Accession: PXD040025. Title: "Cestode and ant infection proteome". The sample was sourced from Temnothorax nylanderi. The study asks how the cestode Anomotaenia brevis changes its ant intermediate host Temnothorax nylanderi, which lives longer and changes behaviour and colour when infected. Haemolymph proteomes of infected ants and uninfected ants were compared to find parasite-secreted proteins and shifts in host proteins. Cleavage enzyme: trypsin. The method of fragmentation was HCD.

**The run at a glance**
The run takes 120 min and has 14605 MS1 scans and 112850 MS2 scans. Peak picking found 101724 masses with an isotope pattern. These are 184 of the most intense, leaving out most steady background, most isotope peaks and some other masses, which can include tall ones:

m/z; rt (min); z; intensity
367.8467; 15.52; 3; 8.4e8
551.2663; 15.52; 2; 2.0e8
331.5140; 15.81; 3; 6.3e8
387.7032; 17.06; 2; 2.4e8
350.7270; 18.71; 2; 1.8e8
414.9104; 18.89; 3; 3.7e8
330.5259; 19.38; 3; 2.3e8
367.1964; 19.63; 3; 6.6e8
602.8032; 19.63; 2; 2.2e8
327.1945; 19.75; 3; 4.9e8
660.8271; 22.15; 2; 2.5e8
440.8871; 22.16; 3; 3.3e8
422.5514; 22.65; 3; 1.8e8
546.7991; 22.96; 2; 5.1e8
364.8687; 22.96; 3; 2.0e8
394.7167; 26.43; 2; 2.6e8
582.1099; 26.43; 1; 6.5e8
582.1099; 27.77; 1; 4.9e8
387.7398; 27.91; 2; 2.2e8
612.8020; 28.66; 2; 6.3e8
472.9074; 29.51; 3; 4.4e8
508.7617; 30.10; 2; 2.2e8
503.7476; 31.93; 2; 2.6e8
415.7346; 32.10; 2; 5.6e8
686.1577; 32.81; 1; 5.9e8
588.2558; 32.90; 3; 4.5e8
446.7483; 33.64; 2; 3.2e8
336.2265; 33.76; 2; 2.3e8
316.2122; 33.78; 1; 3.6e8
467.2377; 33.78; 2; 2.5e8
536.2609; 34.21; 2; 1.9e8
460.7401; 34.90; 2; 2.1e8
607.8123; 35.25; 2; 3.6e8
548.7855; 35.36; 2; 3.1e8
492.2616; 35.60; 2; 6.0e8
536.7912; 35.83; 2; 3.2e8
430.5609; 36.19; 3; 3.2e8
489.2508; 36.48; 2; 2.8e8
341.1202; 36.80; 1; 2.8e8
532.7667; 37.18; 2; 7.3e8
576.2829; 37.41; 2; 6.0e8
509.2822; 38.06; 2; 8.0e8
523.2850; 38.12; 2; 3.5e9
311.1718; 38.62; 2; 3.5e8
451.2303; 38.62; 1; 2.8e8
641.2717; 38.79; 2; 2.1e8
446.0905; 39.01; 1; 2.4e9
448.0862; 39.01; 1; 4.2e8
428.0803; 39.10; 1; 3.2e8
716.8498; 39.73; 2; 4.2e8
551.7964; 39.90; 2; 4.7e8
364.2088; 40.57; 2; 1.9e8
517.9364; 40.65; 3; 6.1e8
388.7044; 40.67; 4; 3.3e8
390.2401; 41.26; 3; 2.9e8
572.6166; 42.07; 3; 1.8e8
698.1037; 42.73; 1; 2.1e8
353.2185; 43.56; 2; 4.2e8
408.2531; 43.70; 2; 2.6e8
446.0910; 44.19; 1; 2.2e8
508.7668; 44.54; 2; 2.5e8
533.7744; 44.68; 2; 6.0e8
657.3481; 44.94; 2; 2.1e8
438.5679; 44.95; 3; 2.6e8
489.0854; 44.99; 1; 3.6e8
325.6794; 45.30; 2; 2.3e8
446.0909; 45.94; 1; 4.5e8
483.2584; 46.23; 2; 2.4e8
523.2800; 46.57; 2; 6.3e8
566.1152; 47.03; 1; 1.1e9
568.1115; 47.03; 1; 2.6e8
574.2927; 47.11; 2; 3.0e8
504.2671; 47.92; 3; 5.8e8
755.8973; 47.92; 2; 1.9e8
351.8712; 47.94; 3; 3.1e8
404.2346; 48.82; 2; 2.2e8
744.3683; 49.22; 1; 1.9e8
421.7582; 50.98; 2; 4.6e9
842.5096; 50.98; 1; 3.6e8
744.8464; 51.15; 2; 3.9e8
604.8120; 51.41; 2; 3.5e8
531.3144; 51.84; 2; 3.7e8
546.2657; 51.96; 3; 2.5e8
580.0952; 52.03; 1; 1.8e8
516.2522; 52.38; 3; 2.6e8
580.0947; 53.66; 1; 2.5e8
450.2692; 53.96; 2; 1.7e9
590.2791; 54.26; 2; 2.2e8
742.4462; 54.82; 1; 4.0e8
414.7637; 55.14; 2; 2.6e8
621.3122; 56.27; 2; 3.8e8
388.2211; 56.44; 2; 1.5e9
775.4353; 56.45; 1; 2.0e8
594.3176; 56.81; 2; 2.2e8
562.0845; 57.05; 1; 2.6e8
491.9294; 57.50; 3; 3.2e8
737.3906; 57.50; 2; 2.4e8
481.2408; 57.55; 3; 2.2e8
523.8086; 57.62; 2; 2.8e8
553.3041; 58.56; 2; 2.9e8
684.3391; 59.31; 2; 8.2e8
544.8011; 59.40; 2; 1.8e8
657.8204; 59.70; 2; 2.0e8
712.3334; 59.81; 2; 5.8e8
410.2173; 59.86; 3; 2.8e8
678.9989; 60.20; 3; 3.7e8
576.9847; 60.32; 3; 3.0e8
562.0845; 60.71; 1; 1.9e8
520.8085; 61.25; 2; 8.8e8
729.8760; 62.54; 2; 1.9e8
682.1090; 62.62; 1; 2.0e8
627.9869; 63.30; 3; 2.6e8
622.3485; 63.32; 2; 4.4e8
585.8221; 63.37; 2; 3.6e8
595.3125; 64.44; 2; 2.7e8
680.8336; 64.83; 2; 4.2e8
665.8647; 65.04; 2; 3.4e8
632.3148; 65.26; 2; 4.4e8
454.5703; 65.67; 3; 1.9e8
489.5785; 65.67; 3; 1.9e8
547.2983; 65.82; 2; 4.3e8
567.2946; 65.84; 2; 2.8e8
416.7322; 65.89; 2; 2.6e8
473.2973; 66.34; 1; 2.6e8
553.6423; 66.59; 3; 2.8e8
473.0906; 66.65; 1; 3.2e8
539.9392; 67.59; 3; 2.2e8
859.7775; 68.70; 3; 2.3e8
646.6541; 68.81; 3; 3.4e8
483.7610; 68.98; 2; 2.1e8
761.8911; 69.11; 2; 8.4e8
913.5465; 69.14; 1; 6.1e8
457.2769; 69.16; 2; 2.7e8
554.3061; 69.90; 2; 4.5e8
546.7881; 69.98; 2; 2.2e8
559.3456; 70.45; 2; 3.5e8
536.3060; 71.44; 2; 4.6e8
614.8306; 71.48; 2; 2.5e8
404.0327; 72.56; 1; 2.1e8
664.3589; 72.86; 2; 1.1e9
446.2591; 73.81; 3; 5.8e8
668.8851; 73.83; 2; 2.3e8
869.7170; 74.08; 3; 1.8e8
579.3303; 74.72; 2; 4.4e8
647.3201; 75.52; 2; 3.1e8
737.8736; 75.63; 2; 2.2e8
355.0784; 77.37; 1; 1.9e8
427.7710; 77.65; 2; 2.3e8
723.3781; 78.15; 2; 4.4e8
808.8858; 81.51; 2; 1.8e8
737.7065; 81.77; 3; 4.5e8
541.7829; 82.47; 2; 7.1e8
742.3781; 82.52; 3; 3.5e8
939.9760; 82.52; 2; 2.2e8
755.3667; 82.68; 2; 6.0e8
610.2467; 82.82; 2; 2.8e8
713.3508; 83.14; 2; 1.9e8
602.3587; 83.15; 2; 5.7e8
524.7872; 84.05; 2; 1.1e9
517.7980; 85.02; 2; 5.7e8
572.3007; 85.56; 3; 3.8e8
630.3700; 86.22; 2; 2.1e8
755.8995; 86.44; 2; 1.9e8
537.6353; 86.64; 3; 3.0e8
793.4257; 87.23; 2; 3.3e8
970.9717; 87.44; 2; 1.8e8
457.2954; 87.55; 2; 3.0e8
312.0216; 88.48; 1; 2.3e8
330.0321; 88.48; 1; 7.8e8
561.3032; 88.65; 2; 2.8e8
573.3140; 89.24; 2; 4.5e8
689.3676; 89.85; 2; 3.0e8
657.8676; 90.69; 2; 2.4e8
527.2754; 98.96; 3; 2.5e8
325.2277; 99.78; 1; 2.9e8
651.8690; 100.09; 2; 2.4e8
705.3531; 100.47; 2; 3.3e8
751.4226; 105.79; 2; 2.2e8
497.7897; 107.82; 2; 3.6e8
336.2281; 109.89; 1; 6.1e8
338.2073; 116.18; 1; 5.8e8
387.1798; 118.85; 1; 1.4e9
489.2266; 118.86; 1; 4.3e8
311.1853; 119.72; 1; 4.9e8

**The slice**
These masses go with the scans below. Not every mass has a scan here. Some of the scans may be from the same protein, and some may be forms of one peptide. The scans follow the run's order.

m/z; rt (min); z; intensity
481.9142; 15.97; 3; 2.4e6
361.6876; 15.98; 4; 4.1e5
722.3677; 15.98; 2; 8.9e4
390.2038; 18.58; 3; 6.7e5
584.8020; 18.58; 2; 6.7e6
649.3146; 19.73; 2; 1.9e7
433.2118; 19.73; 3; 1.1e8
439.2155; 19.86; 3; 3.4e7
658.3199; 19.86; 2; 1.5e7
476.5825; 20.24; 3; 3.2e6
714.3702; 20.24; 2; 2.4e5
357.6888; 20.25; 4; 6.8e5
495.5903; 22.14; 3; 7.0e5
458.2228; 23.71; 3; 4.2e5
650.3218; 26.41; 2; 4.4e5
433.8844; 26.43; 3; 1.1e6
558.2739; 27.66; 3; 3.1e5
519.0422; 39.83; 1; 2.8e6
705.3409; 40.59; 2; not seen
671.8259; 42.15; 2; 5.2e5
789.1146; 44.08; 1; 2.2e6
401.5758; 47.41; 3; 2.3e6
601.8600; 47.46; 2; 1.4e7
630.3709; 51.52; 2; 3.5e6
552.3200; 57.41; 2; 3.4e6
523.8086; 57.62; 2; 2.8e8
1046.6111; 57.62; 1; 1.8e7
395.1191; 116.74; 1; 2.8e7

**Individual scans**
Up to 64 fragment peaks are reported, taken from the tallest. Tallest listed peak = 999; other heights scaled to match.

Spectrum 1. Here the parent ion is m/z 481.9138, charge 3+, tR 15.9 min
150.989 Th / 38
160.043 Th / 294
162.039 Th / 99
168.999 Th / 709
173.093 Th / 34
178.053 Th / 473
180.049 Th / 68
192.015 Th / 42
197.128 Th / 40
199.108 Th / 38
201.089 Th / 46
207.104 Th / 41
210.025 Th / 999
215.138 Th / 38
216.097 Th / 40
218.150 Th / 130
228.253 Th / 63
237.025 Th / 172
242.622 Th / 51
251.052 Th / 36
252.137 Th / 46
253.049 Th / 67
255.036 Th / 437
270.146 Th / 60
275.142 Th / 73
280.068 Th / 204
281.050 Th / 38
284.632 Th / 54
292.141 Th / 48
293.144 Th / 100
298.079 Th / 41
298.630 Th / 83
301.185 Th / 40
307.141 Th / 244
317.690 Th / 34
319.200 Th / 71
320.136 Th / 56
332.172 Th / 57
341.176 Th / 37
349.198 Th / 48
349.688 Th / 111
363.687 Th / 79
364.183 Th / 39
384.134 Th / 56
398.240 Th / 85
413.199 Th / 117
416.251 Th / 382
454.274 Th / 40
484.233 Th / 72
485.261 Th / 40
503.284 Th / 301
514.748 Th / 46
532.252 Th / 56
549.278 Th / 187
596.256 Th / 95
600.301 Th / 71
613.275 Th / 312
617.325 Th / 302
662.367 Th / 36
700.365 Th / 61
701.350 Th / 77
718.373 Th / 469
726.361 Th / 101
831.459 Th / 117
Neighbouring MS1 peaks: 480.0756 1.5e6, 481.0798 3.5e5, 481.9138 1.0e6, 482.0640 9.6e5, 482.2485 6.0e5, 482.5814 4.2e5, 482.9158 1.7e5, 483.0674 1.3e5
Fragment ions: y2 +AK at 218.150, y3 +T at 319.200, y4 +P at 416.251, y5 +S at 503.284, y6 +N at 617.325, y7 +T at 718.373, y8 +I at 831.459, b3 +KM[Oxidation]H at 413.199, b3^2+ at 207.104, b4 +A at 484.233, b4^2+ at 242.622, b5 +E at 613.275, b5^2+ at 307.141, b6 +I at 726.361, b6^2+ at 363.687, b9^2+ +TNS at 514.748, y3-H2O at 301.185, y4-H2O at 398.240, y6-NH3 at 600.301, y7-H2O at 700.365, y7-NH3 at 701.350, b3-CH4SO at 349.198, b5-CH4SO at 549.278, b5-NH3 at 596.256, b5-NH3^2+ at 298.630, b6-CH4SO at 662.367, internal PTA-H2O at 252.137, internal PTA at 270.146
Suggested sequence: KM[Oxidation]HAEITNSPTAK
P(correct): 99%
From: Apolipophorins (DBV15_00558, A0A4S2KSG0, Temnothorax longispinosus)

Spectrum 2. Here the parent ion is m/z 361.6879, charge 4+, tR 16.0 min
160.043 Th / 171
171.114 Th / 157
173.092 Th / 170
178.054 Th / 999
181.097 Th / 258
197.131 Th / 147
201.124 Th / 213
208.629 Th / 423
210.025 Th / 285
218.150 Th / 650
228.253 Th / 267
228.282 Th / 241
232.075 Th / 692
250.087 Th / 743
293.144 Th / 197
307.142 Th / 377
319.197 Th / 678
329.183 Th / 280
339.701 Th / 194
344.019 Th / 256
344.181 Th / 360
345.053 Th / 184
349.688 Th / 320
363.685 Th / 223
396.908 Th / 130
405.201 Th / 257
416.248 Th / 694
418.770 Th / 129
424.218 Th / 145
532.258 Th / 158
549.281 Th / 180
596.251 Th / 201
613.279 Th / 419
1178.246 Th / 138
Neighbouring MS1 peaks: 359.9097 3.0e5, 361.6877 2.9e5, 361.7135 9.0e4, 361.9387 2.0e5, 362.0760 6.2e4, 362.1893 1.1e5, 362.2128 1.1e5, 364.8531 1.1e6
The same neutral mass as scan 1, at another charge and at about the same time. Shared peaks include that scan's b5, b5^2+, b6^2+, y2, y3 and y4.
Fragment ions: y2 +AK at 218.150, y3 +T at 319.197, y4 +P at 416.248, y4^2+ at 208.629, b5 at 613.279, b5^2+ at 307.142, b6^2+ +I at 363.685, y2-NH3 at 201.124, b5-CH4SO at 549.281, b5-NH3 at 596.251, b7-H2O^2+ at 405.201, internal ITN at 329.183, internal EIT at 344.181
Suggested sequence: KM[Oxidation]HAEITNSPTAK
P(correct): 90%
From: Apolipophorins (DBV15_00558, A0A4S2KSG0, Temnothorax longispinosus)

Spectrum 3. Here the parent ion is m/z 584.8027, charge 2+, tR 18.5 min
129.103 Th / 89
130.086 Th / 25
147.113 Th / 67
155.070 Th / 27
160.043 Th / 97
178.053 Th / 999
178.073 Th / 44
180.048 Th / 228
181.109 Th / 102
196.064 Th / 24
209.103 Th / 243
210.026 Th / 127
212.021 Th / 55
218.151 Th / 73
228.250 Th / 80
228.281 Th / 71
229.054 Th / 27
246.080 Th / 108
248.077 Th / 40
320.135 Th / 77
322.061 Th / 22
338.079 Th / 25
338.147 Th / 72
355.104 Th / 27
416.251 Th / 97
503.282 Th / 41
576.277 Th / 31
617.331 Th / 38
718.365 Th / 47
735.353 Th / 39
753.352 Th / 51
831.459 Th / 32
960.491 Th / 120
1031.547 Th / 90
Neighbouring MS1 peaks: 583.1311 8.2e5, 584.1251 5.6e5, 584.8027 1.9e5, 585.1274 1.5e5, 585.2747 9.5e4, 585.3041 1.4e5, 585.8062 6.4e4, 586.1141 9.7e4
Compared with scan 1, the neutral mass is about 275.13 Da lighter. The peaks in common include that scan's y2, y4, y5, y6, y7 and y8. Moved by the same mass: that scan's b4 to 209.103 (b2 here), b5 to 338.147 (b3 here).
Fragment ions: y1 +K at 147.113, y2 +A at 218.151, y4 +PT at 416.251, y5 +S at 503.282, y6 +N at 617.331, y7 +T at 718.365, y8 +I at 831.459, y9 +E at 960.491, y10 +A at 1031.547, b2 +HA at 209.103, b3 +E at 338.147, b7 at 753.352, y1-H2O at 129.103, y1-NH3 at 130.086, b3-H2O at 320.135, b7-H2O at 735.353, a2 at 181.109
Suggested sequence: HAEITNSPTAK
P(correct): 99%
From: Apolipophorins (DBV15_00558, A0A4S2KSG0, Temnothorax longispinosus)

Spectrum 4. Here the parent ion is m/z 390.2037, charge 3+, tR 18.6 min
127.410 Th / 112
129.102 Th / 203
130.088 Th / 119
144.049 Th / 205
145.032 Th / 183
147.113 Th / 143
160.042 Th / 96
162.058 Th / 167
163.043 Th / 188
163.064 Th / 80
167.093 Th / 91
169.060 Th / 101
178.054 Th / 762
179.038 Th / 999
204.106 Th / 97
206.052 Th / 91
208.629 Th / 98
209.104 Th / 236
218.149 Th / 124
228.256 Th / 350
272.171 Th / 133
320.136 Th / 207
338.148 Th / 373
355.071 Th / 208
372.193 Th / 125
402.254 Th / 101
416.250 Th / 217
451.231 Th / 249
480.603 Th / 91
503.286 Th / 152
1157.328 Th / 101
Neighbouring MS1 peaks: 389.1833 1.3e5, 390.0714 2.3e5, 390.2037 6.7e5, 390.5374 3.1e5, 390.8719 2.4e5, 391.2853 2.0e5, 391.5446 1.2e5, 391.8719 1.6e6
The same neutral mass as scan 3, in a different charge state and at about the same time. Shared peaks include that scan's b2, b3, y1, y2, y4 and y5.
Fragment ions: y1 +K at 147.113, y2 +A at 218.149, y4 +PT at 416.250, y4^2+ at 208.629, y5 +S at 503.286, b2 +HA at 209.104, b3 +E at 338.148, b4 +I at 451.231, y1-H2O at 129.102, y1-NH3 at 130.088, b3-H2O at 320.136
Suggested sequence: HAEITNSPTAK
P(correct): 99%
From: Apolipophorins (DBV15_00558, A0A4S2KSG0, Temnothorax longispinosus)

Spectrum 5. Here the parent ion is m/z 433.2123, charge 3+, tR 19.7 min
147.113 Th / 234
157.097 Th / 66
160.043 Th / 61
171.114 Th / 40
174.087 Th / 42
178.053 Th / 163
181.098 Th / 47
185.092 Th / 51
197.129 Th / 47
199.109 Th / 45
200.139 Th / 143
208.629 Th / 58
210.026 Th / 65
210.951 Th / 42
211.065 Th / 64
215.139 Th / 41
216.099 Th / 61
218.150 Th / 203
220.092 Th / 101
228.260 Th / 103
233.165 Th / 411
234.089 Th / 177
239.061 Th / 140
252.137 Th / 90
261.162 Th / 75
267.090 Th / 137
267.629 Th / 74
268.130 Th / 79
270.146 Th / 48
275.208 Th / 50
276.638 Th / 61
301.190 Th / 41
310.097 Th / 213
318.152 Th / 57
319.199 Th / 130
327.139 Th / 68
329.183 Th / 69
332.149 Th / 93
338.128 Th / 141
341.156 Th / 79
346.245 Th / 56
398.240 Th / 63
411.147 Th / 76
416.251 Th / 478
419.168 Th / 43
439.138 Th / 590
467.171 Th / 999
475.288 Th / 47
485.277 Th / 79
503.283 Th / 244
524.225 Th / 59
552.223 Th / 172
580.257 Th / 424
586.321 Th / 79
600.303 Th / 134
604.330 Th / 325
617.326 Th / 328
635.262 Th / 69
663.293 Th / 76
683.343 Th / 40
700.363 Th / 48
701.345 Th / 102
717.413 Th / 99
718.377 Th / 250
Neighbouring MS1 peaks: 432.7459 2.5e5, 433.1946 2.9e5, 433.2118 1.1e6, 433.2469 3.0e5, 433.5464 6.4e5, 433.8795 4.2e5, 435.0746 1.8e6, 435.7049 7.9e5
Fragment ions: y1 +K at 147.113, y2 +A at 218.150, y3 +T at 319.199, y4 +P at 416.251, y4^2+ at 208.629, y5 +S at 503.283, y6 +N at 617.326, y7 +T at 718.377, b4 at 467.171, b4^2+ at 234.089, b5 +I at 580.257, b6^2+ +T at 341.156, y2-H2O at 200.139, y3-H2O at 301.190, y4-H2O at 398.240, y5-H2O at 485.277, y6-NH3 at 600.303, y7-H2O at 700.363, y7-NH3 at 701.345, b2-H2O at 267.090, b3-H2O at 338.128, b6-H2O at 663.293, b6-H2O^2+ at 332.149, internal SP-CO at 157.097, internal PT-CO at 171.114, internal PT-H2O at 181.098, internal SP at 185.092, internal IT-H2O at 197.129, internal PT at 199.109, internal IT at 215.139, internal TN at 216.099, internal PTA-H2O at 252.137, internal PTA at 270.146, internal ITN at 329.183
Suggested sequence: M[Oxidation]HAE[Dehydrated]ITNSPTAK
P(correct): 35%
From: Apolipophorins (DBV15_00558, A0A4S2KSG0, Temnothorax longispinosus), if the peptide is right

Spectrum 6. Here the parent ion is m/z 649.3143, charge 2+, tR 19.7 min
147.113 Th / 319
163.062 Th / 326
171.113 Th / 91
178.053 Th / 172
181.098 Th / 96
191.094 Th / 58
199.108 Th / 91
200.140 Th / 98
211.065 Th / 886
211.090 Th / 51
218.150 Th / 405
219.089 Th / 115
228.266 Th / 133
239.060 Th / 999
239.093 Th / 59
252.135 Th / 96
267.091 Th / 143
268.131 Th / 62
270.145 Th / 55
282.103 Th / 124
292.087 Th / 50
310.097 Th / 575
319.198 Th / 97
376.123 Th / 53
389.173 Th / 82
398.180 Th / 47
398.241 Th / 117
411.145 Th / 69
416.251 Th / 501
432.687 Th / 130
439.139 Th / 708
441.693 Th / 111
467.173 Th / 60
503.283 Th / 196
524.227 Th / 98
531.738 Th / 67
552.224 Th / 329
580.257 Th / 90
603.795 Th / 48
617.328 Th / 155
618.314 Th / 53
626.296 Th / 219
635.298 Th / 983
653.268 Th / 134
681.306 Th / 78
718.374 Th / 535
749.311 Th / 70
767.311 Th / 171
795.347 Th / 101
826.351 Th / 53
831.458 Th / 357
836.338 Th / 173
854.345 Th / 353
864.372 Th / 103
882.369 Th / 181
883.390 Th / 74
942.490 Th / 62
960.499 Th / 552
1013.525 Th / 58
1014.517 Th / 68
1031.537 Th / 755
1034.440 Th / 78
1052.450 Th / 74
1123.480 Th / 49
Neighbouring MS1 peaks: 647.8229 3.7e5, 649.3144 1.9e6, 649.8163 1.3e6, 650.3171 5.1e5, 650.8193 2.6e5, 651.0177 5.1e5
Fragment ions: no ion series assigned
Suggested sequence: unknown

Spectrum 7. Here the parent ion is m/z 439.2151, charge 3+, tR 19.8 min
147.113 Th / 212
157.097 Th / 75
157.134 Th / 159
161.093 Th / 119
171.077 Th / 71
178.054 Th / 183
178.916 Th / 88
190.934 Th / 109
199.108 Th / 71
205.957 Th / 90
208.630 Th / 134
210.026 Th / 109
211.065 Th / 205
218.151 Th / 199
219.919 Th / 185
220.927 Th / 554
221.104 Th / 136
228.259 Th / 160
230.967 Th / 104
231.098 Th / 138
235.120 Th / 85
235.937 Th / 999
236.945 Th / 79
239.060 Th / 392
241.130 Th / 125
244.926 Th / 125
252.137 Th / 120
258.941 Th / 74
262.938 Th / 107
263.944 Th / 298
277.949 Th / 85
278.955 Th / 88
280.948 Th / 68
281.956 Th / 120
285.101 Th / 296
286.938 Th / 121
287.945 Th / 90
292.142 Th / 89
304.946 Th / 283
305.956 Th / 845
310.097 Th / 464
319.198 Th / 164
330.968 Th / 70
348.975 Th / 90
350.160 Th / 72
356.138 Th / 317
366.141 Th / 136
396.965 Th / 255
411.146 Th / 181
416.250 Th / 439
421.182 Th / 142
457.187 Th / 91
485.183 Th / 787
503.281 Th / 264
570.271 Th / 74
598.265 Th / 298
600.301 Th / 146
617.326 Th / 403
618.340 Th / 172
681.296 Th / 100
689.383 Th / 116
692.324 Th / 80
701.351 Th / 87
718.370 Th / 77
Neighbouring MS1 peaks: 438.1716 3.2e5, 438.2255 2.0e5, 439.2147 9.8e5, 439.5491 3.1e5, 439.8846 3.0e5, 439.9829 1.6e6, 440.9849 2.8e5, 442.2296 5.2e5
Compared with scan 1, this peptide measures about 128.10 Da lighter. Recurring here: scan 1's y2, y3, y4, y5, y6 and y7. Moved by the same mass: that scan's b3 to 285.101 (b2 here), b4 to 356.138 (b3 here), b5 to 485.183 (b4 here), b6 to 598.265 (b5 here).
Fragment ions: y1 +K at 147.113, y2 +A at 218.151, y3 +T at 319.198, y4 +P at 416.250, y4^2+ at 208.630, y5 +S at 503.281, y6 +N at 617.326, y7 +T at 718.370, b2 +M[Oxidation]H at 285.101, b3 +A at 356.138, b4 +E at 485.183, b5 +I at 598.265, b6^2+ +T at 350.160, y6-NH3 at 600.301, y7-NH3 at 701.351, b2-CH4SO at 221.104, b3-CH4SO at 292.142, b4-CH4SO at 421.182, b6-H2O at 681.296, a4 at 457.187, a5 at 570.271
Suggested sequence: M[Oxidation]HAEITNSPTAK
P(correct): 99%
From: Apolipophorins (DBV15_00558, A0A4S2KSG0, Temnothorax longispinosus)

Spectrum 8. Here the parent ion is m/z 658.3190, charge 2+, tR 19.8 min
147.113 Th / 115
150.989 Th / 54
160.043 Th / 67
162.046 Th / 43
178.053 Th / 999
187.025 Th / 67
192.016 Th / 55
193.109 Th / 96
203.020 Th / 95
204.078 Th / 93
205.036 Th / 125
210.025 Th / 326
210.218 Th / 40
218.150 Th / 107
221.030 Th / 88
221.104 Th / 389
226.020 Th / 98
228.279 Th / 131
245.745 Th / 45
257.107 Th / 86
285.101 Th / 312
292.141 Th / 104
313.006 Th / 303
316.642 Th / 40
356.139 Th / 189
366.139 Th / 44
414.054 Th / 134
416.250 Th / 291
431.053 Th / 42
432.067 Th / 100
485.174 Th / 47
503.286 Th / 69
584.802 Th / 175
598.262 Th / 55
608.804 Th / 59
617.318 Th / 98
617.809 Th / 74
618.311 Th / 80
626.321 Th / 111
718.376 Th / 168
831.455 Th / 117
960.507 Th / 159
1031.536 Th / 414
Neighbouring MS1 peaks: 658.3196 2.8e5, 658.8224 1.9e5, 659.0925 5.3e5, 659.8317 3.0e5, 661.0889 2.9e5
Same neutral mass as scan 7, in a different charge state and at about the same time. The peaks in common include scan 7's b4, b5, y1, y2, y4, y5, y6 and y7.
Fragment ions: y1 +K at 147.113, y2 +A at 218.150, y4 +PT at 416.250, y5 +S at 503.286, y6 +N at 617.318, y7 +T at 718.376, y8 +I at 831.455, y9 +E at 960.507, y10 +A at 1031.536, y11^2+ +H at 584.802, b2 +M[Oxidation]H at 285.101, b3 +A at 356.139, b4 +E at 485.174, b5 +I at 598.262, b2-CH4SO at 221.104, b3-CH4SO at 292.141, a2 at 257.107, p-CH4SO^2+ at 626.321
Suggested sequence: M[Oxidation]HAEITNSPTAK
P(correct): 99%
From: Apolipophorins (DBV15_00558, A0A4S2KSG0, Temnothorax longispinosus)

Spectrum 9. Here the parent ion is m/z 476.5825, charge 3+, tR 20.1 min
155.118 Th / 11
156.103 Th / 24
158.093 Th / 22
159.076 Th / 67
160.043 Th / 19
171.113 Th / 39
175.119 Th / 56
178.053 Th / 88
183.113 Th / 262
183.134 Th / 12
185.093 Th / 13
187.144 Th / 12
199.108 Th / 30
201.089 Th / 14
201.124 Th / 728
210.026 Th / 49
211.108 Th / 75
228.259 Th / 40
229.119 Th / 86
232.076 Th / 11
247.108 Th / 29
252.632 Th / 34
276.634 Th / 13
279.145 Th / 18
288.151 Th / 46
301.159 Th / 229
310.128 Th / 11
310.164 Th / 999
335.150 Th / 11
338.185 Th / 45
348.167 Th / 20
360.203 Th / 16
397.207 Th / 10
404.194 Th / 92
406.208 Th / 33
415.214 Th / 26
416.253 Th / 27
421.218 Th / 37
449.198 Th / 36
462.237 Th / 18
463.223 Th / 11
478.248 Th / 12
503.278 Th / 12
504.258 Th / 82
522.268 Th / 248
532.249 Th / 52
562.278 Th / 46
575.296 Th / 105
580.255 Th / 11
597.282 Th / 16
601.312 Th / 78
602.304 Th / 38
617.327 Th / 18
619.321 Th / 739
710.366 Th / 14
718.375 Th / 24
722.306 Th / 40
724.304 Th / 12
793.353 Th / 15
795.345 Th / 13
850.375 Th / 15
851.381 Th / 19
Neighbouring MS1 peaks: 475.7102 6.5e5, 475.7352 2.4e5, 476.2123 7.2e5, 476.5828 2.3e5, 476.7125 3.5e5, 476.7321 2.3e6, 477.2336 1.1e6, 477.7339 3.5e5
Against scan 1, the neutral mass is about 15.99 Da lighter. Recurring here: scan 1's y4, y5, y6 and y7. Shifted by that mass, divided by the ion's charge: that scan's b3 to 397.207, b3^2+ to 199.108, b5 to 597.282, b6 to 710.366.
Fragment ions: y4 at 416.253, y5 +S at 503.278, y6 +N at 617.327, y7 +T at 718.375, b3 +KMH at 397.207, b3^2+ at 199.108, b5 +AE at 597.282, b6 +I at 710.366, b7^2+ +T at 406.208, b8^2+ +N at 463.223, y2-NH3 at 201.124, b5-NH3 at 580.255
Suggested sequence: KMHAEITNSPTAK
P(correct): 99%
From: Apolipophorins (DBV15_00558, A0A4S2KSG0, Temnothorax longispinosus)

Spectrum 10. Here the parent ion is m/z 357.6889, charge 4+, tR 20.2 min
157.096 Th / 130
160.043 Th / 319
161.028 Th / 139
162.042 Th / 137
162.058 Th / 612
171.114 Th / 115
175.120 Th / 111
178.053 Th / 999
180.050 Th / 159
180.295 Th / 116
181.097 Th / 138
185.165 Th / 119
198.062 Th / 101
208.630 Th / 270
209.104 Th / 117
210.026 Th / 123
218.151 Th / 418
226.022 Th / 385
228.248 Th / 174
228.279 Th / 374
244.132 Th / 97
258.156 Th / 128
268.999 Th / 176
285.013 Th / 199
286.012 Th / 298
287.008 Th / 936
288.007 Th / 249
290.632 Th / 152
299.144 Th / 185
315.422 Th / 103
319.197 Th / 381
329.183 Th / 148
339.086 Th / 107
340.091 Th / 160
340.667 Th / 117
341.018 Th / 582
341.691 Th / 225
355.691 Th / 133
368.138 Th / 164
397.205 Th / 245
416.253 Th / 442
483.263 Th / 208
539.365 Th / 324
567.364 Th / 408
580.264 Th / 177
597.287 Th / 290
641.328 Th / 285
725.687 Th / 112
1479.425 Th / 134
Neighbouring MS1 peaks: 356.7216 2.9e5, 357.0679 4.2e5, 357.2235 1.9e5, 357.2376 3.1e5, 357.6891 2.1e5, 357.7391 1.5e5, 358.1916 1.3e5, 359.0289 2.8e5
The same neutral mass as scan 9, in a different charge state and at about the same time. The peaks in common include scan 9's b3, b5 and y4.
Fragment ions: y2 +AK at 218.151, y3 +T at 319.197, y4 +P at 416.253, y4^2+ at 208.630, b3 +KMH at 397.205, b5 +AE at 597.287, b5^2+ at 299.144, b6^2+ +I at 355.691, b12^2+ at 641.328, b5-NH3 at 580.264, b5-NH3^2+ at 290.632, internal ITN at 329.183
Suggested sequence: KMHAEITNSPTAK
P(correct): 99%
From: Apolipophorins (DBV15_00558, A0A4S2KSG0, Temnothorax longispinosus)

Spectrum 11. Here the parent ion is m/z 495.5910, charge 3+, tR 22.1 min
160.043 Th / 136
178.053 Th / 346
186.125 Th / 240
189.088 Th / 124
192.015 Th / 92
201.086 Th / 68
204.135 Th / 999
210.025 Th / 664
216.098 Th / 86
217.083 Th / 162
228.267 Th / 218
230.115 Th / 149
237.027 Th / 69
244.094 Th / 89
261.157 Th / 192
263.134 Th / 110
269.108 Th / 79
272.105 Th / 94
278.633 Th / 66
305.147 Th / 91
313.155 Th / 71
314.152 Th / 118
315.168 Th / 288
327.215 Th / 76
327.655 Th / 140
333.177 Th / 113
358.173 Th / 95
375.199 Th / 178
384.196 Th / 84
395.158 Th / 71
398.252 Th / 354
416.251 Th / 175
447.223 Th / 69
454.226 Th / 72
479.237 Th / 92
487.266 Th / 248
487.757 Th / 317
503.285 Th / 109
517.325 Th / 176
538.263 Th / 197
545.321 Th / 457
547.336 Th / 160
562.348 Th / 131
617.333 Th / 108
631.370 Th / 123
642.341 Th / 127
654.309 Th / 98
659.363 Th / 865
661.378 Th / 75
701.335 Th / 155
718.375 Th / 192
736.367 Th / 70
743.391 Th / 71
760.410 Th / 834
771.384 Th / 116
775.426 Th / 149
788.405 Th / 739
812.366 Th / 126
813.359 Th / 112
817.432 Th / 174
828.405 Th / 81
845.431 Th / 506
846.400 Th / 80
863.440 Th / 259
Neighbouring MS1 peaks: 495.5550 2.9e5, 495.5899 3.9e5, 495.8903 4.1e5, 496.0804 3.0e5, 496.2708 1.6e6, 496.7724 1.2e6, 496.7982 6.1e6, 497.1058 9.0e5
Fragment ions: y4 at 416.251, y5 +S at 503.285, y6 +N at 617.333, y7 +T at 718.375, b3 +K[Carbamidomethyl]MH at 454.226, b4^2+ +A at 263.134, b5 +E at 654.309, b5^2+ at 327.655, b6^2+ +I at 384.196, y7-NH3 at 701.335
Suggested sequence: K[Carbamidomethyl]MHAEITNSPTAK
P(correct): 15%
Other possibilities: [Carbamidomethyl]-KMHAEITNSPTAK - 10%; KMH[Carbamidomethyl]AEITNSPTAK - 10%
From: Apolipophorins (DBV15_00558, A0A4S2KSG0, Temnothorax longispinosus), if the peptide is right

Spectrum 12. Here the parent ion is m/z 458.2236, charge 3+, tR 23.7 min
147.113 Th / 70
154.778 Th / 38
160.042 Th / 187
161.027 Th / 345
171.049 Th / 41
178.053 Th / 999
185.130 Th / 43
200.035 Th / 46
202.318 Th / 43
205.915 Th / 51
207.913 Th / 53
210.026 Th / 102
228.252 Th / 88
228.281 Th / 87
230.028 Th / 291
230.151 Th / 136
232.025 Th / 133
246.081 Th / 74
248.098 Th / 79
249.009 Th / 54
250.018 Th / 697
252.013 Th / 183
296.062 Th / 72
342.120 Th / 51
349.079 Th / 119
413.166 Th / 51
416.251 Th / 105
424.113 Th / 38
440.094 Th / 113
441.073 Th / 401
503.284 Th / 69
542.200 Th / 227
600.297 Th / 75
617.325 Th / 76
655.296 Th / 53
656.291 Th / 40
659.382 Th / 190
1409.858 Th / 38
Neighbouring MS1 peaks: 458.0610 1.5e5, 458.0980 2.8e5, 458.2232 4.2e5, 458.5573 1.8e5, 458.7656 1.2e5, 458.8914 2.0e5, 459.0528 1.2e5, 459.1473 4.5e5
Fragment ions: y1 +K at 147.113, y4 +PTA at 416.251, y5 +S at 503.284, y6 +N at 617.325, b2 +[Carbamidomethyl]-M[Oxidation]H at 342.120, b3 +A at 413.166, b4 +E at 542.200, b5 +I at 655.296, y6-NH3 at 600.297
Suggested sequence: [Carbamidomethyl]-M[Oxidation]HAEITNSPTAK
P(correct): 25%
Other possibilities: M[Oxidation]H[Carbamidomethyl]AEITNSPTAK - 10%
From: Apolipophorins (DBV15_00558, A0A4S2KSG0, Temnothorax longispinosus), if the peptide is right

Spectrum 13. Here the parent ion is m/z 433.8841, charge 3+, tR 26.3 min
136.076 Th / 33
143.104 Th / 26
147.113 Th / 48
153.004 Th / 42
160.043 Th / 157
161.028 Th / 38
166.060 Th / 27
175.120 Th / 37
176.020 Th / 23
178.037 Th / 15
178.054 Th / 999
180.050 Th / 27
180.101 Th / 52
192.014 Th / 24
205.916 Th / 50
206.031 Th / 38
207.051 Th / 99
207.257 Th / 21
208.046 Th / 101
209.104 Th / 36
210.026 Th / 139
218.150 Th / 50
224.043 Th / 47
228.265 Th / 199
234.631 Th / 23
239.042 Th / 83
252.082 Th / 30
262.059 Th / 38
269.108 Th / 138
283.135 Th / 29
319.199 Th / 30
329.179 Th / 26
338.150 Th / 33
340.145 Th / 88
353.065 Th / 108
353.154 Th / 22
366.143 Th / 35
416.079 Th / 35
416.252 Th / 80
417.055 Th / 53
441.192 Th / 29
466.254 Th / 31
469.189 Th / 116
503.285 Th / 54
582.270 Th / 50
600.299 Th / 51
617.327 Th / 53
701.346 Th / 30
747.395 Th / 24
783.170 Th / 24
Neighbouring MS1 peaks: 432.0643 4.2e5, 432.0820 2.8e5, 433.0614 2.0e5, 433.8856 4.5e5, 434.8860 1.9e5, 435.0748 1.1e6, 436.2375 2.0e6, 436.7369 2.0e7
Against scan 8, this peptide measures about 15.99 Da lighter. Shared peaks include scan 8's y1, y2, y4, y5 and y6. Moved by the same mass: that scan's b2 to 269.108, b3 to 340.145, b4 to 469.189, b5 to 582.270.
Fragment ions: y1 +K at 147.113, y2 +A at 218.150, y3 +T at 319.199, y4 +P at 416.252, y5 +S at 503.285, y6 +N at 617.327, b2 +MH at 269.108, b3 +A at 340.145, b4 +E at 469.189, b5 +I at 582.270, y6-NH3 at 600.299, y7-NH3 at 701.346, a4 at 441.192, internal HAE at 338.150
Suggested sequence: MHAEITNSPTAK
P(correct): 99%
From: Apolipophorins (DBV15_00558, A0A4S2KSG0, Temnothorax longispinosus)

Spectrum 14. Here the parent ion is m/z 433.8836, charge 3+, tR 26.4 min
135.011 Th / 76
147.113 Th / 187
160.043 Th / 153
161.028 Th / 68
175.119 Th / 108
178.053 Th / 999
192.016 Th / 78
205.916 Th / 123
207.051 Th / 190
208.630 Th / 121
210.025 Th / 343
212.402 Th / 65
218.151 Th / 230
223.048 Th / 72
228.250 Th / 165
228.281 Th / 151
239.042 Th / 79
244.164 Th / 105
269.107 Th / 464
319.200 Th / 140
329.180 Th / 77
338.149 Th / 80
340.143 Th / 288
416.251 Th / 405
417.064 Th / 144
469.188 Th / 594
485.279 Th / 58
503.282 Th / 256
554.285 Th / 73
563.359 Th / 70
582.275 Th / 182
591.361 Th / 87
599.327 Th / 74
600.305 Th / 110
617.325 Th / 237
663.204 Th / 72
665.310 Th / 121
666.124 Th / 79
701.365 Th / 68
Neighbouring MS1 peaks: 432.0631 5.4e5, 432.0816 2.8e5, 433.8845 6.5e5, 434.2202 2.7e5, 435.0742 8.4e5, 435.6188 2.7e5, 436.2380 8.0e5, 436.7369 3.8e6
The same precursor as scan 13 and at about the same time. The peaks in common include scan 13's b4, b5, y1, y2, y3, y4, y5 and y6.
Fragment ions: y1 +K at 147.113, y2 +A at 218.151, y3 +T at 319.200, y4 +P at 416.251, y4^2+ at 208.630, y5 +S at 503.282, y6 +N at 617.325, b2 +MH at 269.107, b3 +A at 340.143, b4 +E at 469.188, b5 +I at 582.275, y5-H2O at 485.279, y6-NH3 at 600.305, b6-H2O at 665.310, internal ITN at 329.180, internal HAE at 338.149
Suggested sequence: MHAEITNSPTAK
P(correct): 99%
From: Apolipophorins (DBV15_00558, A0A4S2KSG0, Temnothorax longispinosus)

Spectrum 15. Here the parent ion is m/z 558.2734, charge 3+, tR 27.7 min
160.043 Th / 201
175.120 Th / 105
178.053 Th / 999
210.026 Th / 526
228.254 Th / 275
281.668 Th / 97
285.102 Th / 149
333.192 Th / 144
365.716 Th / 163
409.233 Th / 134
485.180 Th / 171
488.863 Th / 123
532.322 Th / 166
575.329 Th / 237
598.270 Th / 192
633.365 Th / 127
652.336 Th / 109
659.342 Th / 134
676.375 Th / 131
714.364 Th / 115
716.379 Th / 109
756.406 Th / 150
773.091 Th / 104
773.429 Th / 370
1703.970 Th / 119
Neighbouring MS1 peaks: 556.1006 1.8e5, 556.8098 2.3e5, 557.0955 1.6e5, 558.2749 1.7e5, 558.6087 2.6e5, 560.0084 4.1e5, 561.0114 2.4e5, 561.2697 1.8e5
Compared with scan 7, this peptide measures about 357.17 Da heavier. Shared peaks include scan 7's b2, b4 and b5. Moved by the same mass: that scan's y2 to 575.329 (y5 here), y3 to 676.375 (y6 here), y4 to 773.429 (y7 here).
Fragment ions: y1 +R at 175.120, y3 +TG at 333.192, y5 +AK[Carbamyl] at 575.329, y6 +T at 676.375, y7 +P at 773.429, y12^2+ at 659.342, b2 +M[Oxidation]H at 285.102, b4 +AE at 485.180, b5 +I at 598.270, y7-NH3 at 756.406
Suggested sequence: M[Oxidation]HAEITNSPTAK[Carbamyl]TGR
P(correct): 80%
From: Apolipophorins (DBV15_00558, A0A4S2KSG0, Temnothorax longispinosus), if the peptide is right

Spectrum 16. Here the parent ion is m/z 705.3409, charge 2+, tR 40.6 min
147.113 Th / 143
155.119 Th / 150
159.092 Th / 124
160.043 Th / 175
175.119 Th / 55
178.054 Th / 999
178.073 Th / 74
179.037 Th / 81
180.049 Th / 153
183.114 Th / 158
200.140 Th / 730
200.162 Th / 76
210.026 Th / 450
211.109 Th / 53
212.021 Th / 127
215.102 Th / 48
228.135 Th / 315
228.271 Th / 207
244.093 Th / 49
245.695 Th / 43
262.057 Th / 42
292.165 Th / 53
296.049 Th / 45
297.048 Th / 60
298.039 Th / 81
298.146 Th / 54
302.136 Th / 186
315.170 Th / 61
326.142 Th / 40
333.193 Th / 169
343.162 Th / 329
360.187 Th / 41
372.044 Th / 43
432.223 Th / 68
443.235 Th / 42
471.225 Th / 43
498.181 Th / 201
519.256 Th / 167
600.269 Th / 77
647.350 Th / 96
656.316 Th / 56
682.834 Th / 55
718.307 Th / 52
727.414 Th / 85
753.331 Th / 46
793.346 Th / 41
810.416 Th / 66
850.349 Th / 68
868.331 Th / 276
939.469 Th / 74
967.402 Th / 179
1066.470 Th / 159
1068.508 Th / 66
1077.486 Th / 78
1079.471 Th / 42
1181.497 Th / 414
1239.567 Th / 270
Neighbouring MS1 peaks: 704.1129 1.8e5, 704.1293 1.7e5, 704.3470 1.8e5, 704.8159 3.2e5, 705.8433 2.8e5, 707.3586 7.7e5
Fragment ions: y1 +K at 147.113, y2 +W at 333.193, y4 +GE at 519.256, y5 +K at 647.350, y6 +Y at 810.416, y10 at 1239.567, b2 +[Carbamidomethyl]-LG at 228.135, b3 +D at 343.162, b4 +Q at 471.225, b5 +E at 600.269, b9 at 1077.486, a2 at 200.140, a3 at 315.170, imm W at 159.092
Suggested sequence: [Carbamidomethyl]-LGDQEYKGEWK
P(correct): 85%
From: Apolipophorins (DBV15_00558, A0A4S2KSG0, Temnothorax longispinosus)

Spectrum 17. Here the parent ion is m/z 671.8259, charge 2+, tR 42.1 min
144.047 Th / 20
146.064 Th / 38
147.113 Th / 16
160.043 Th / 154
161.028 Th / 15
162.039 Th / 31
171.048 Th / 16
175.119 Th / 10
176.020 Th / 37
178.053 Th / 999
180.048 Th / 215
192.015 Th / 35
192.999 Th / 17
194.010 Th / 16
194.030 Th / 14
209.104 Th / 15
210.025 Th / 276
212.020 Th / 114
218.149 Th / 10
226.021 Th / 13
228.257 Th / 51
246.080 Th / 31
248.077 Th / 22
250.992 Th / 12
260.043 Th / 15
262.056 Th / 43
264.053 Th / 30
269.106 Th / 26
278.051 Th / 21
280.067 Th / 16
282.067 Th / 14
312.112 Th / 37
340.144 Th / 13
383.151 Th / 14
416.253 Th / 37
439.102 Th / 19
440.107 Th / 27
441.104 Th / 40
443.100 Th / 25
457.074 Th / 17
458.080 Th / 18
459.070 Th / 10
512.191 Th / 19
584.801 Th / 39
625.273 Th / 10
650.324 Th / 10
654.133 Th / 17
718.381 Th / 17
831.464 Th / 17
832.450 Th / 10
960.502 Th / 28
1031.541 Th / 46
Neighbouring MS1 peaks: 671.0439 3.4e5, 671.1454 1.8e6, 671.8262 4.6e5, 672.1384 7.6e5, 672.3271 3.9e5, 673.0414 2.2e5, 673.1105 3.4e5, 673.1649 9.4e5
Fragment ions: y1 +K at 147.113, y2 +A at 218.149, y4 +PT at 416.253, y7 +TNS at 718.381, y8 +I at 831.464, y9 +E at 960.502, y10 +A at 1031.541, y11^2+ +H at 584.801, b2 +[Carbamyl]-MH at 312.112, b3 +A at 383.151, b4 +E at 512.191, b5 +I at 625.273
Suggested sequence: [Carbamyl]-MHAEITNSPTAK
P(correct): 40%
From: Apolipophorins (DBV15_00558, A0A4S2KSG0, Temnothorax longispinosus), if the peptide is right

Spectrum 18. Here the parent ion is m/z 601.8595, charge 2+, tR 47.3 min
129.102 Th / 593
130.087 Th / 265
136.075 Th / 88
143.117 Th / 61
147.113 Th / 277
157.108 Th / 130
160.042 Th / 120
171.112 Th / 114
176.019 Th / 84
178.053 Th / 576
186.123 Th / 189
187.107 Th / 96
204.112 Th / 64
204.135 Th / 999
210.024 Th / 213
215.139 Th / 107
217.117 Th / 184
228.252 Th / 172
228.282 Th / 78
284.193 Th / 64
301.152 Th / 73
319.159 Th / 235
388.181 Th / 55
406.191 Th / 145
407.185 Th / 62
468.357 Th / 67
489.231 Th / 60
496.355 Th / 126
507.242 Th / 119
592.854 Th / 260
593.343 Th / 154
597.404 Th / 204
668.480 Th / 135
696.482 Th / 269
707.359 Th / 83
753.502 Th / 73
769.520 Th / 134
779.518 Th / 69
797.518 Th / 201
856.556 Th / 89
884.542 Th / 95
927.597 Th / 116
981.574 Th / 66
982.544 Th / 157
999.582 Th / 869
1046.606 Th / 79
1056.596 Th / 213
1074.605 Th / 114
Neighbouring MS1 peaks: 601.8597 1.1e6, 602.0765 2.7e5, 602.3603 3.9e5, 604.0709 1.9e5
Fragment ions: y1 +K at 147.113, y2 +G at 204.135, y3 +D at 319.159, y4 +S at 406.191, y5 +T at 507.242, y7 +TV at 707.359, y10 +III at 1046.606, b4 at 496.355, b5 +T at 597.404, b6 +V at 696.482, b7 +T at 797.518, b8 +S at 884.542, b9 +D at 999.582, b10 +G at 1056.596, y1-H2O at 129.102, y1-NH3 at 130.087, y2-H2O at 186.123, y2-NH3 at 187.107, y3-H2O at 301.152, y4-H2O at 388.181, y5-H2O at 489.231, b7-H2O at 779.518, b9-H2O at 981.574, b9-NH3 at 982.544, a6 at 668.480, a8 at 856.556, p-H2O^2+ at 592.854, p-NH3^2+ at 593.343, internal IT at 215.139
Suggested sequence: RIIITVTSDGK
P(correct): 99%
From: Apolipophorins (DBV15_00558, A0A4S2KSG0, Temnothorax longispinosus)

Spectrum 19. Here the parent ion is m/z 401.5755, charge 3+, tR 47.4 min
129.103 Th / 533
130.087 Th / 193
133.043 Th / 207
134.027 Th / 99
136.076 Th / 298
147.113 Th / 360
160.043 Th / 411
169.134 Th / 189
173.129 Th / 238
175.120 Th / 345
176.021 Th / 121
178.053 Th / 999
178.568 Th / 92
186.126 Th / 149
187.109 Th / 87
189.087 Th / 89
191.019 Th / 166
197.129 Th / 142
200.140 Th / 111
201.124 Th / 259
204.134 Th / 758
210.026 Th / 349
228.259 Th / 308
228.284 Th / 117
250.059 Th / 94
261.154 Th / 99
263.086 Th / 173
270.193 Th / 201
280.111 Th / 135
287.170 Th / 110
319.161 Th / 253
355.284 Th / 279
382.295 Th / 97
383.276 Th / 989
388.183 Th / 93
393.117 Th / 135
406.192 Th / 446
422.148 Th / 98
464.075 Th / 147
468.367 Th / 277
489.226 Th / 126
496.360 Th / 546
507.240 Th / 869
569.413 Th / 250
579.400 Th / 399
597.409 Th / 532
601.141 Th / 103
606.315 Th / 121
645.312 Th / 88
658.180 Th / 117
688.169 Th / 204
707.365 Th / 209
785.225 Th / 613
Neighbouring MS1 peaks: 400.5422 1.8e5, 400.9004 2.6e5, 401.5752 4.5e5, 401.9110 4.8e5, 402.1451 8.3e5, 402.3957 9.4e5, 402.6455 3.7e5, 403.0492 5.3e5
The same neutral mass as scan 18, at another charge and at about the same time. Shared peaks include scan 18's b4, b5, y1, y2, y3, y4, y5 and y7.
Fragment ions: y1 +K at 147.113, y2 +G at 204.134, y3 +D at 319.161, y4 +S at 406.192, y5 +T at 507.240, y6 +V at 606.315, y7 +T at 707.365, b2 +RI at 270.193, b3 +I at 383.276, b4 +I at 496.360, b5 +T at 597.409, y1-H2O at 129.103, y1-NH3 at 130.087, y2-H2O at 186.126, y2-NH3 at 187.109, y4-H2O at 388.183, y5-H2O at 489.226, b5-H2O at 579.400, a3 at 355.284, a4 at 468.367, a5 at 569.413, internal TV-CO at 173.129, internal TS at 189.087, internal TV at 201.124
Suggested sequence: RIIITVTSDGK
P(correct): 99%
From: Apolipophorins (DBV15_00558, A0A4S2KSG0, Temnothorax longispinosus)

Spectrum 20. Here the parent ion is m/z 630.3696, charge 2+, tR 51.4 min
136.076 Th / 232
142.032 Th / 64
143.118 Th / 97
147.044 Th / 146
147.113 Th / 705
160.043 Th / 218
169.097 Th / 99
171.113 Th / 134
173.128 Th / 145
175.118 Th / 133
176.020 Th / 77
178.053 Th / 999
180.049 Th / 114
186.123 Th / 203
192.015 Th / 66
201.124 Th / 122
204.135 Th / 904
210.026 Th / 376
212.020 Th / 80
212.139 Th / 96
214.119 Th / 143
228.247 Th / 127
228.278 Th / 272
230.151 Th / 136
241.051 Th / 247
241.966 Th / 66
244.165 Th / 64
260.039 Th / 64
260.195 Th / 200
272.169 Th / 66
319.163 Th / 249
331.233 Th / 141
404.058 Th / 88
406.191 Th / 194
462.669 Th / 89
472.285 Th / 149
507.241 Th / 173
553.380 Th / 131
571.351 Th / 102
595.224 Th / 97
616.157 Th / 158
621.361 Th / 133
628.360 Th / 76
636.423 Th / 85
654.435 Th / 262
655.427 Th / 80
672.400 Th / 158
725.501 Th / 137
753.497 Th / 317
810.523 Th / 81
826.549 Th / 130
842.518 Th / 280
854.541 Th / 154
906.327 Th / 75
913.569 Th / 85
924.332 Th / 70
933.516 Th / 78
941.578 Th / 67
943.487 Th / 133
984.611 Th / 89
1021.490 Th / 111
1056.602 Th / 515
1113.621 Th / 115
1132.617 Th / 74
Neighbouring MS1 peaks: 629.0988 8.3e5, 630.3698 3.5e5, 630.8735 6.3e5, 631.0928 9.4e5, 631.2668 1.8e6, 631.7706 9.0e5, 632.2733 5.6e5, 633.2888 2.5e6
Relative to scan 19, this peptide measures about 57.02 Da heavier. The peaks in common include scan 19's y1, y2, y3, y4 and y5. Shifted by that mass: that scan's b4 to 553.380, b5 to 654.435.
Fragment ions: y1 +K at 147.113, y2 +G at 204.135, y3 +D at 319.163, y4 +S at 406.191, y5 +T at 507.241, y9 at 933.516, b4 at 553.380, b5 +T at 654.435, b6 +V at 753.497, b7 +T at 854.541, b8 +S at 941.578, b9 +D at 1056.602, b10 +G at 1113.621, y2-H2O at 186.123, b5-H2O at 636.423, a6 at 725.501, a7 at 826.549, p-H2O^2+ at 621.361
Suggested sequence: [Carbamidomethyl]-RIIITVTSDGK
P(correct): 60%
From: Apolipophorins (DBV15_00558, A0A4S2KSG0, Temnothorax longispinosus), if the peptide is right

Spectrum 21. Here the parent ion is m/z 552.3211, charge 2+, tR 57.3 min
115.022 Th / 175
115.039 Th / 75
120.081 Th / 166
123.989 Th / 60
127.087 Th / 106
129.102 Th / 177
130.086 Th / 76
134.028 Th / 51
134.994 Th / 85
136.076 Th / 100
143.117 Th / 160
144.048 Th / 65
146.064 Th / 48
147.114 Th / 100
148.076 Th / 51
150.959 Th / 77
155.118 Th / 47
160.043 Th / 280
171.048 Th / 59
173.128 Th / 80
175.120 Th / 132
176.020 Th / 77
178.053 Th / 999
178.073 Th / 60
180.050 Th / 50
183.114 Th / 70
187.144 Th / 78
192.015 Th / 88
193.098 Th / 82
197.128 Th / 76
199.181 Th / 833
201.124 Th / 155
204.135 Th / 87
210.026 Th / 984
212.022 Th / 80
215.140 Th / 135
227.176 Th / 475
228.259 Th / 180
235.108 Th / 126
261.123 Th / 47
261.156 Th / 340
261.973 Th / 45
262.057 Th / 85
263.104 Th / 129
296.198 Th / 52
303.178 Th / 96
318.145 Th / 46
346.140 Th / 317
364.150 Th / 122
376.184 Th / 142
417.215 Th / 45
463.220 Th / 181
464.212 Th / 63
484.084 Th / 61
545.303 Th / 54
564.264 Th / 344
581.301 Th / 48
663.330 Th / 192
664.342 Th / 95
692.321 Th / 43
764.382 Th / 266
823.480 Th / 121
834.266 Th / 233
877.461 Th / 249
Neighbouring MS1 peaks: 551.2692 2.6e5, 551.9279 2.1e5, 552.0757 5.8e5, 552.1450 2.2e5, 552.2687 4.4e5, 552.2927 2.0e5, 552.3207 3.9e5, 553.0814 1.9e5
Fragment ions: y1 +K at 147.114, y2 +G at 204.135, y3 +D[Carbamidomethyl] at 376.184, y4 +S at 463.220, y5 +T at 564.264, y6 +V at 663.330, y7 +T at 764.382, y8 +I at 877.461, b2 +II at 227.176, y1-H2O at 129.102, y1-NH3 at 130.086, a2 at 199.181
Suggested sequence: IIITVTSD[Carbamidomethyl]GK
P(correct): 70%
From: Apolipophorins (DBV15_00558, A0A4S2KSG0, Temnothorax longispinosus), if the peptide is right

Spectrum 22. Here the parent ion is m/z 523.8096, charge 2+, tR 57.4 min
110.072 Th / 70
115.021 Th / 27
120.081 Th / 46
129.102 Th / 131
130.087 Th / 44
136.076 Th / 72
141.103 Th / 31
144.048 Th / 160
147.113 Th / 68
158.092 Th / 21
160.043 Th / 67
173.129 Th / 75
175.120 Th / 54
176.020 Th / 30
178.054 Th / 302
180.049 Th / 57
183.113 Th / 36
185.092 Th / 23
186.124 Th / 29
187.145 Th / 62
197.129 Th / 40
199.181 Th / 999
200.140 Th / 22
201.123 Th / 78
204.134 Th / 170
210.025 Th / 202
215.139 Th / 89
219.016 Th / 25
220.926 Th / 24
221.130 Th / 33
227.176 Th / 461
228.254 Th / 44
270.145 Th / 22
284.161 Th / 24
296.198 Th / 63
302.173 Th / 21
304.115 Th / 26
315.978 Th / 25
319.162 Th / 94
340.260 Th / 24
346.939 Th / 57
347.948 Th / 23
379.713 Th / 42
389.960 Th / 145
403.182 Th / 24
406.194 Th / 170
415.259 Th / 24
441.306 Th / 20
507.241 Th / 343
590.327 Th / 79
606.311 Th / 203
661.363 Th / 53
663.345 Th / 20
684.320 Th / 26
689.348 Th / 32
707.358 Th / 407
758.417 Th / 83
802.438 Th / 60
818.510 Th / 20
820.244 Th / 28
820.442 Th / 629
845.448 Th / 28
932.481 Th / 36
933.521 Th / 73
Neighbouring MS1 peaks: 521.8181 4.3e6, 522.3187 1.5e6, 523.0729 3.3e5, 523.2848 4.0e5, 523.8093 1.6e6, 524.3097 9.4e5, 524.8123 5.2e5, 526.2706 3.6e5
Compared with scan 18, this peptide measures about 156.10 Da lighter. Shared peaks include scan 18's y1, y2, y3, y4, y5 and y7. Moved by the same mass: that scan's b4 to 340.260 (b3 here), b5 to 441.306 (b4 here).
Fragment ions: y1 +K at 147.113, y2 +G at 204.134, y3 +D at 319.162, y4 +S at 406.194, y5 +T at 507.241, y6 +V at 606.311, y7 +T at 707.358, y8 +I at 820.442, y9 +I at 933.521, b2 +II at 227.176, b3 +I at 340.260, b4 +T at 441.306, y1-H2O at 129.102, y1-NH3 at 130.087, y2-H2O at 186.124, y7-H2O at 689.348, y8-H2O at 802.438, a2 at 199.181, internal TV-CO at 173.129, internal TV-H2O at 183.113, internal IT-CO at 187.145, internal IT-H2O at 197.129, internal TV at 201.123, internal IT at 215.139, internal TVT-H2O at 284.161, internal TVT at 302.173, internal TSD at 304.115, internal VTSD at 403.182, internal ITVT at 415.259
Suggested sequence: IIITVTSDGK
P(correct): 99%
From: Apolipophorins (DBV15_00558, A0A4S2KSG0, Temnothorax longispinosus)

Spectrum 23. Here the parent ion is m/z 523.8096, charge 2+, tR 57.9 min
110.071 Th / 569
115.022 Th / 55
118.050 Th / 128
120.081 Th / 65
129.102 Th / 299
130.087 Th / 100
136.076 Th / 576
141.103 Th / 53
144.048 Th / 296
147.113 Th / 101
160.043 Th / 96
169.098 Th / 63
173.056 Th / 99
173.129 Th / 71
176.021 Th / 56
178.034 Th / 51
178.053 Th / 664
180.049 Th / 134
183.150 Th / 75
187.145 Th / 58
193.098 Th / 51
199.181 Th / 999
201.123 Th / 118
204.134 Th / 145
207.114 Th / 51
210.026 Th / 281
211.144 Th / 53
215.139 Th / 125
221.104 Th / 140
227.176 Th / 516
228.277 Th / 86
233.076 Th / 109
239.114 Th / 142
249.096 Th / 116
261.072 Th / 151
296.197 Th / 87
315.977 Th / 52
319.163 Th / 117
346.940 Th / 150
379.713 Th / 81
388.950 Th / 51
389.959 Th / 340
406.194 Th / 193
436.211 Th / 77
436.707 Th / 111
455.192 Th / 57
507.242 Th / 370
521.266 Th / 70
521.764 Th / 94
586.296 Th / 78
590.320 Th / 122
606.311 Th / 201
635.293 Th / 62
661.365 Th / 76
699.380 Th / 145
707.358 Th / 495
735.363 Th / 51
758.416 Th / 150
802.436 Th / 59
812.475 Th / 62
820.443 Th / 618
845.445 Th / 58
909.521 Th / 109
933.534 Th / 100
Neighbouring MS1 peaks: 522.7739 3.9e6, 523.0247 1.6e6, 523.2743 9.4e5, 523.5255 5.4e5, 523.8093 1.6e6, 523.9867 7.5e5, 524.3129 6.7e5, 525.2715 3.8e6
The same precursor as scan 22. The peaks in common include that scan's y2, y3, y4, y5, y6, y7, y8 and y9.
Fragment ions: y1 +K at 147.113, y2 +G at 204.134, y3 +D at 319.163, y4 +S at 406.194, y5 +T at 507.242, y6 +V at 606.311, y7 +T at 707.358, y8 +I at 820.443, y9 +I at 933.534, b2 +II at 227.176, y1-H2O at 129.102, y1-NH3 at 130.087, y8-H2O at 802.436, a2 at 199.181
Suggested sequence: IIITVTSDGK
P(correct): 99%
From: Apolipophorins (DBV15_00558, A0A4S2KSG0, Temnothorax longispinosus)

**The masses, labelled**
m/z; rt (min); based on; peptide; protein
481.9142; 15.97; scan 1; KM[Oxidation]HAEITNSPTAK; Apolipophorins (A0A4S2KSG0)
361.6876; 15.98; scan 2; KM[Oxidation]HAEITNSPTAK; Apolipophorins (A0A4S2KSG0)
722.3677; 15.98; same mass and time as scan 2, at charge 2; KM[Oxidation]HAEITNSPTAK; Apolipophorins (A0A4S2KSG0)
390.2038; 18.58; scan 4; HAEITNSPTAK; Apolipophorins (A0A4S2KSG0)
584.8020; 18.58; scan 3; HAEITNSPTAK; Apolipophorins (A0A4S2KSG0)
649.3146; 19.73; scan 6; unlabelled; -
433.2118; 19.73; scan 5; M[Oxidation]HAE[Dehydrated]ITNSPTAK (only a guess); Apolipophorins (A0A4S2KSG0), if the peptide is right
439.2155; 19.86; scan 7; M[Oxidation]HAEITNSPTAK; Apolipophorins (A0A4S2KSG0)
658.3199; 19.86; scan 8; M[Oxidation]HAEITNSPTAK; Apolipophorins (A0A4S2KSG0)
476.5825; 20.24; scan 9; KMHAEITNSPTAK; Apolipophorins (A0A4S2KSG0)
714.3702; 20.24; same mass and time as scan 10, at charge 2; KMHAEITNSPTAK; Apolipophorins (A0A4S2KSG0)
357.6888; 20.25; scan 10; KMHAEITNSPTAK; Apolipophorins (A0A4S2KSG0)
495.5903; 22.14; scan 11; K[Carbamidomethyl]MHAEITNSPTAK (only a guess); Apolipophorins (A0A4S2KSG0), if the peptide is right
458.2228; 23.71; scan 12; [Carbamidomethyl]-M[Oxidation]HAEITNSPTAK (only a guess); Apolipophorins (A0A4S2KSG0), if the peptide is right
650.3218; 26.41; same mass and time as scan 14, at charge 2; MHAEITNSPTAK; Apolipophorins (A0A4S2KSG0)
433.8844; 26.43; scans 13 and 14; MHAEITNSPTAK; Apolipophorins (A0A4S2KSG0)
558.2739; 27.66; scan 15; M[Oxidation]HAEITNSPTAK[Carbamyl]TGR (uncertain); Apolipophorins (A0A4S2KSG0), if the peptide is right
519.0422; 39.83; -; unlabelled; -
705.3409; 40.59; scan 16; [Carbamidomethyl]-LGDQEYKGEWK; Apolipophorins (A0A4S2KSG0)
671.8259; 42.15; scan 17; [Carbamyl]-MHAEITNSPTAK (only a guess); Apolipophorins (A0A4S2KSG0), if the peptide is right
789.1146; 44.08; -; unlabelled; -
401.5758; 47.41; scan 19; RIIITVTSDGK; Apolipophorins (A0A4S2KSG0)
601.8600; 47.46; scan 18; RIIITVTSDGK; Apolipophorins (A0A4S2KSG0)
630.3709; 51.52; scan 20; [Carbamidomethyl]-RIIITVTSDGK (uncertain); Apolipophorins (A0A4S2KSG0), if the peptide is right
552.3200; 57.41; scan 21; IIITVTSD[Carbamidomethyl]GK (uncertain); Apolipophorins (A0A4S2KSG0), if the peptide is right
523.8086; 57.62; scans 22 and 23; IIITVTSDGK; Apolipophorins (A0A4S2KSG0)
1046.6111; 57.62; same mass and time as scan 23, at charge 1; IIITVTSDGK; Apolipophorins (A0A4S2KSG0)
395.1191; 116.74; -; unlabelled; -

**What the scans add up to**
- Scans 1, 2, 3, 4, 7, 8, 9, 10, 13, 14, 16, 18, 19, 22 and 23: 6 peptides of Apolipophorins (DBV15_00558, A0A4S2KSG0, Temnothorax longispinosus). These scans cover residues 1960-1970, 2007-2019 and 2023-2033 of its 3437 residues. Scans 5, 11, 12, 15, 17, 20 and 21 may belong here too.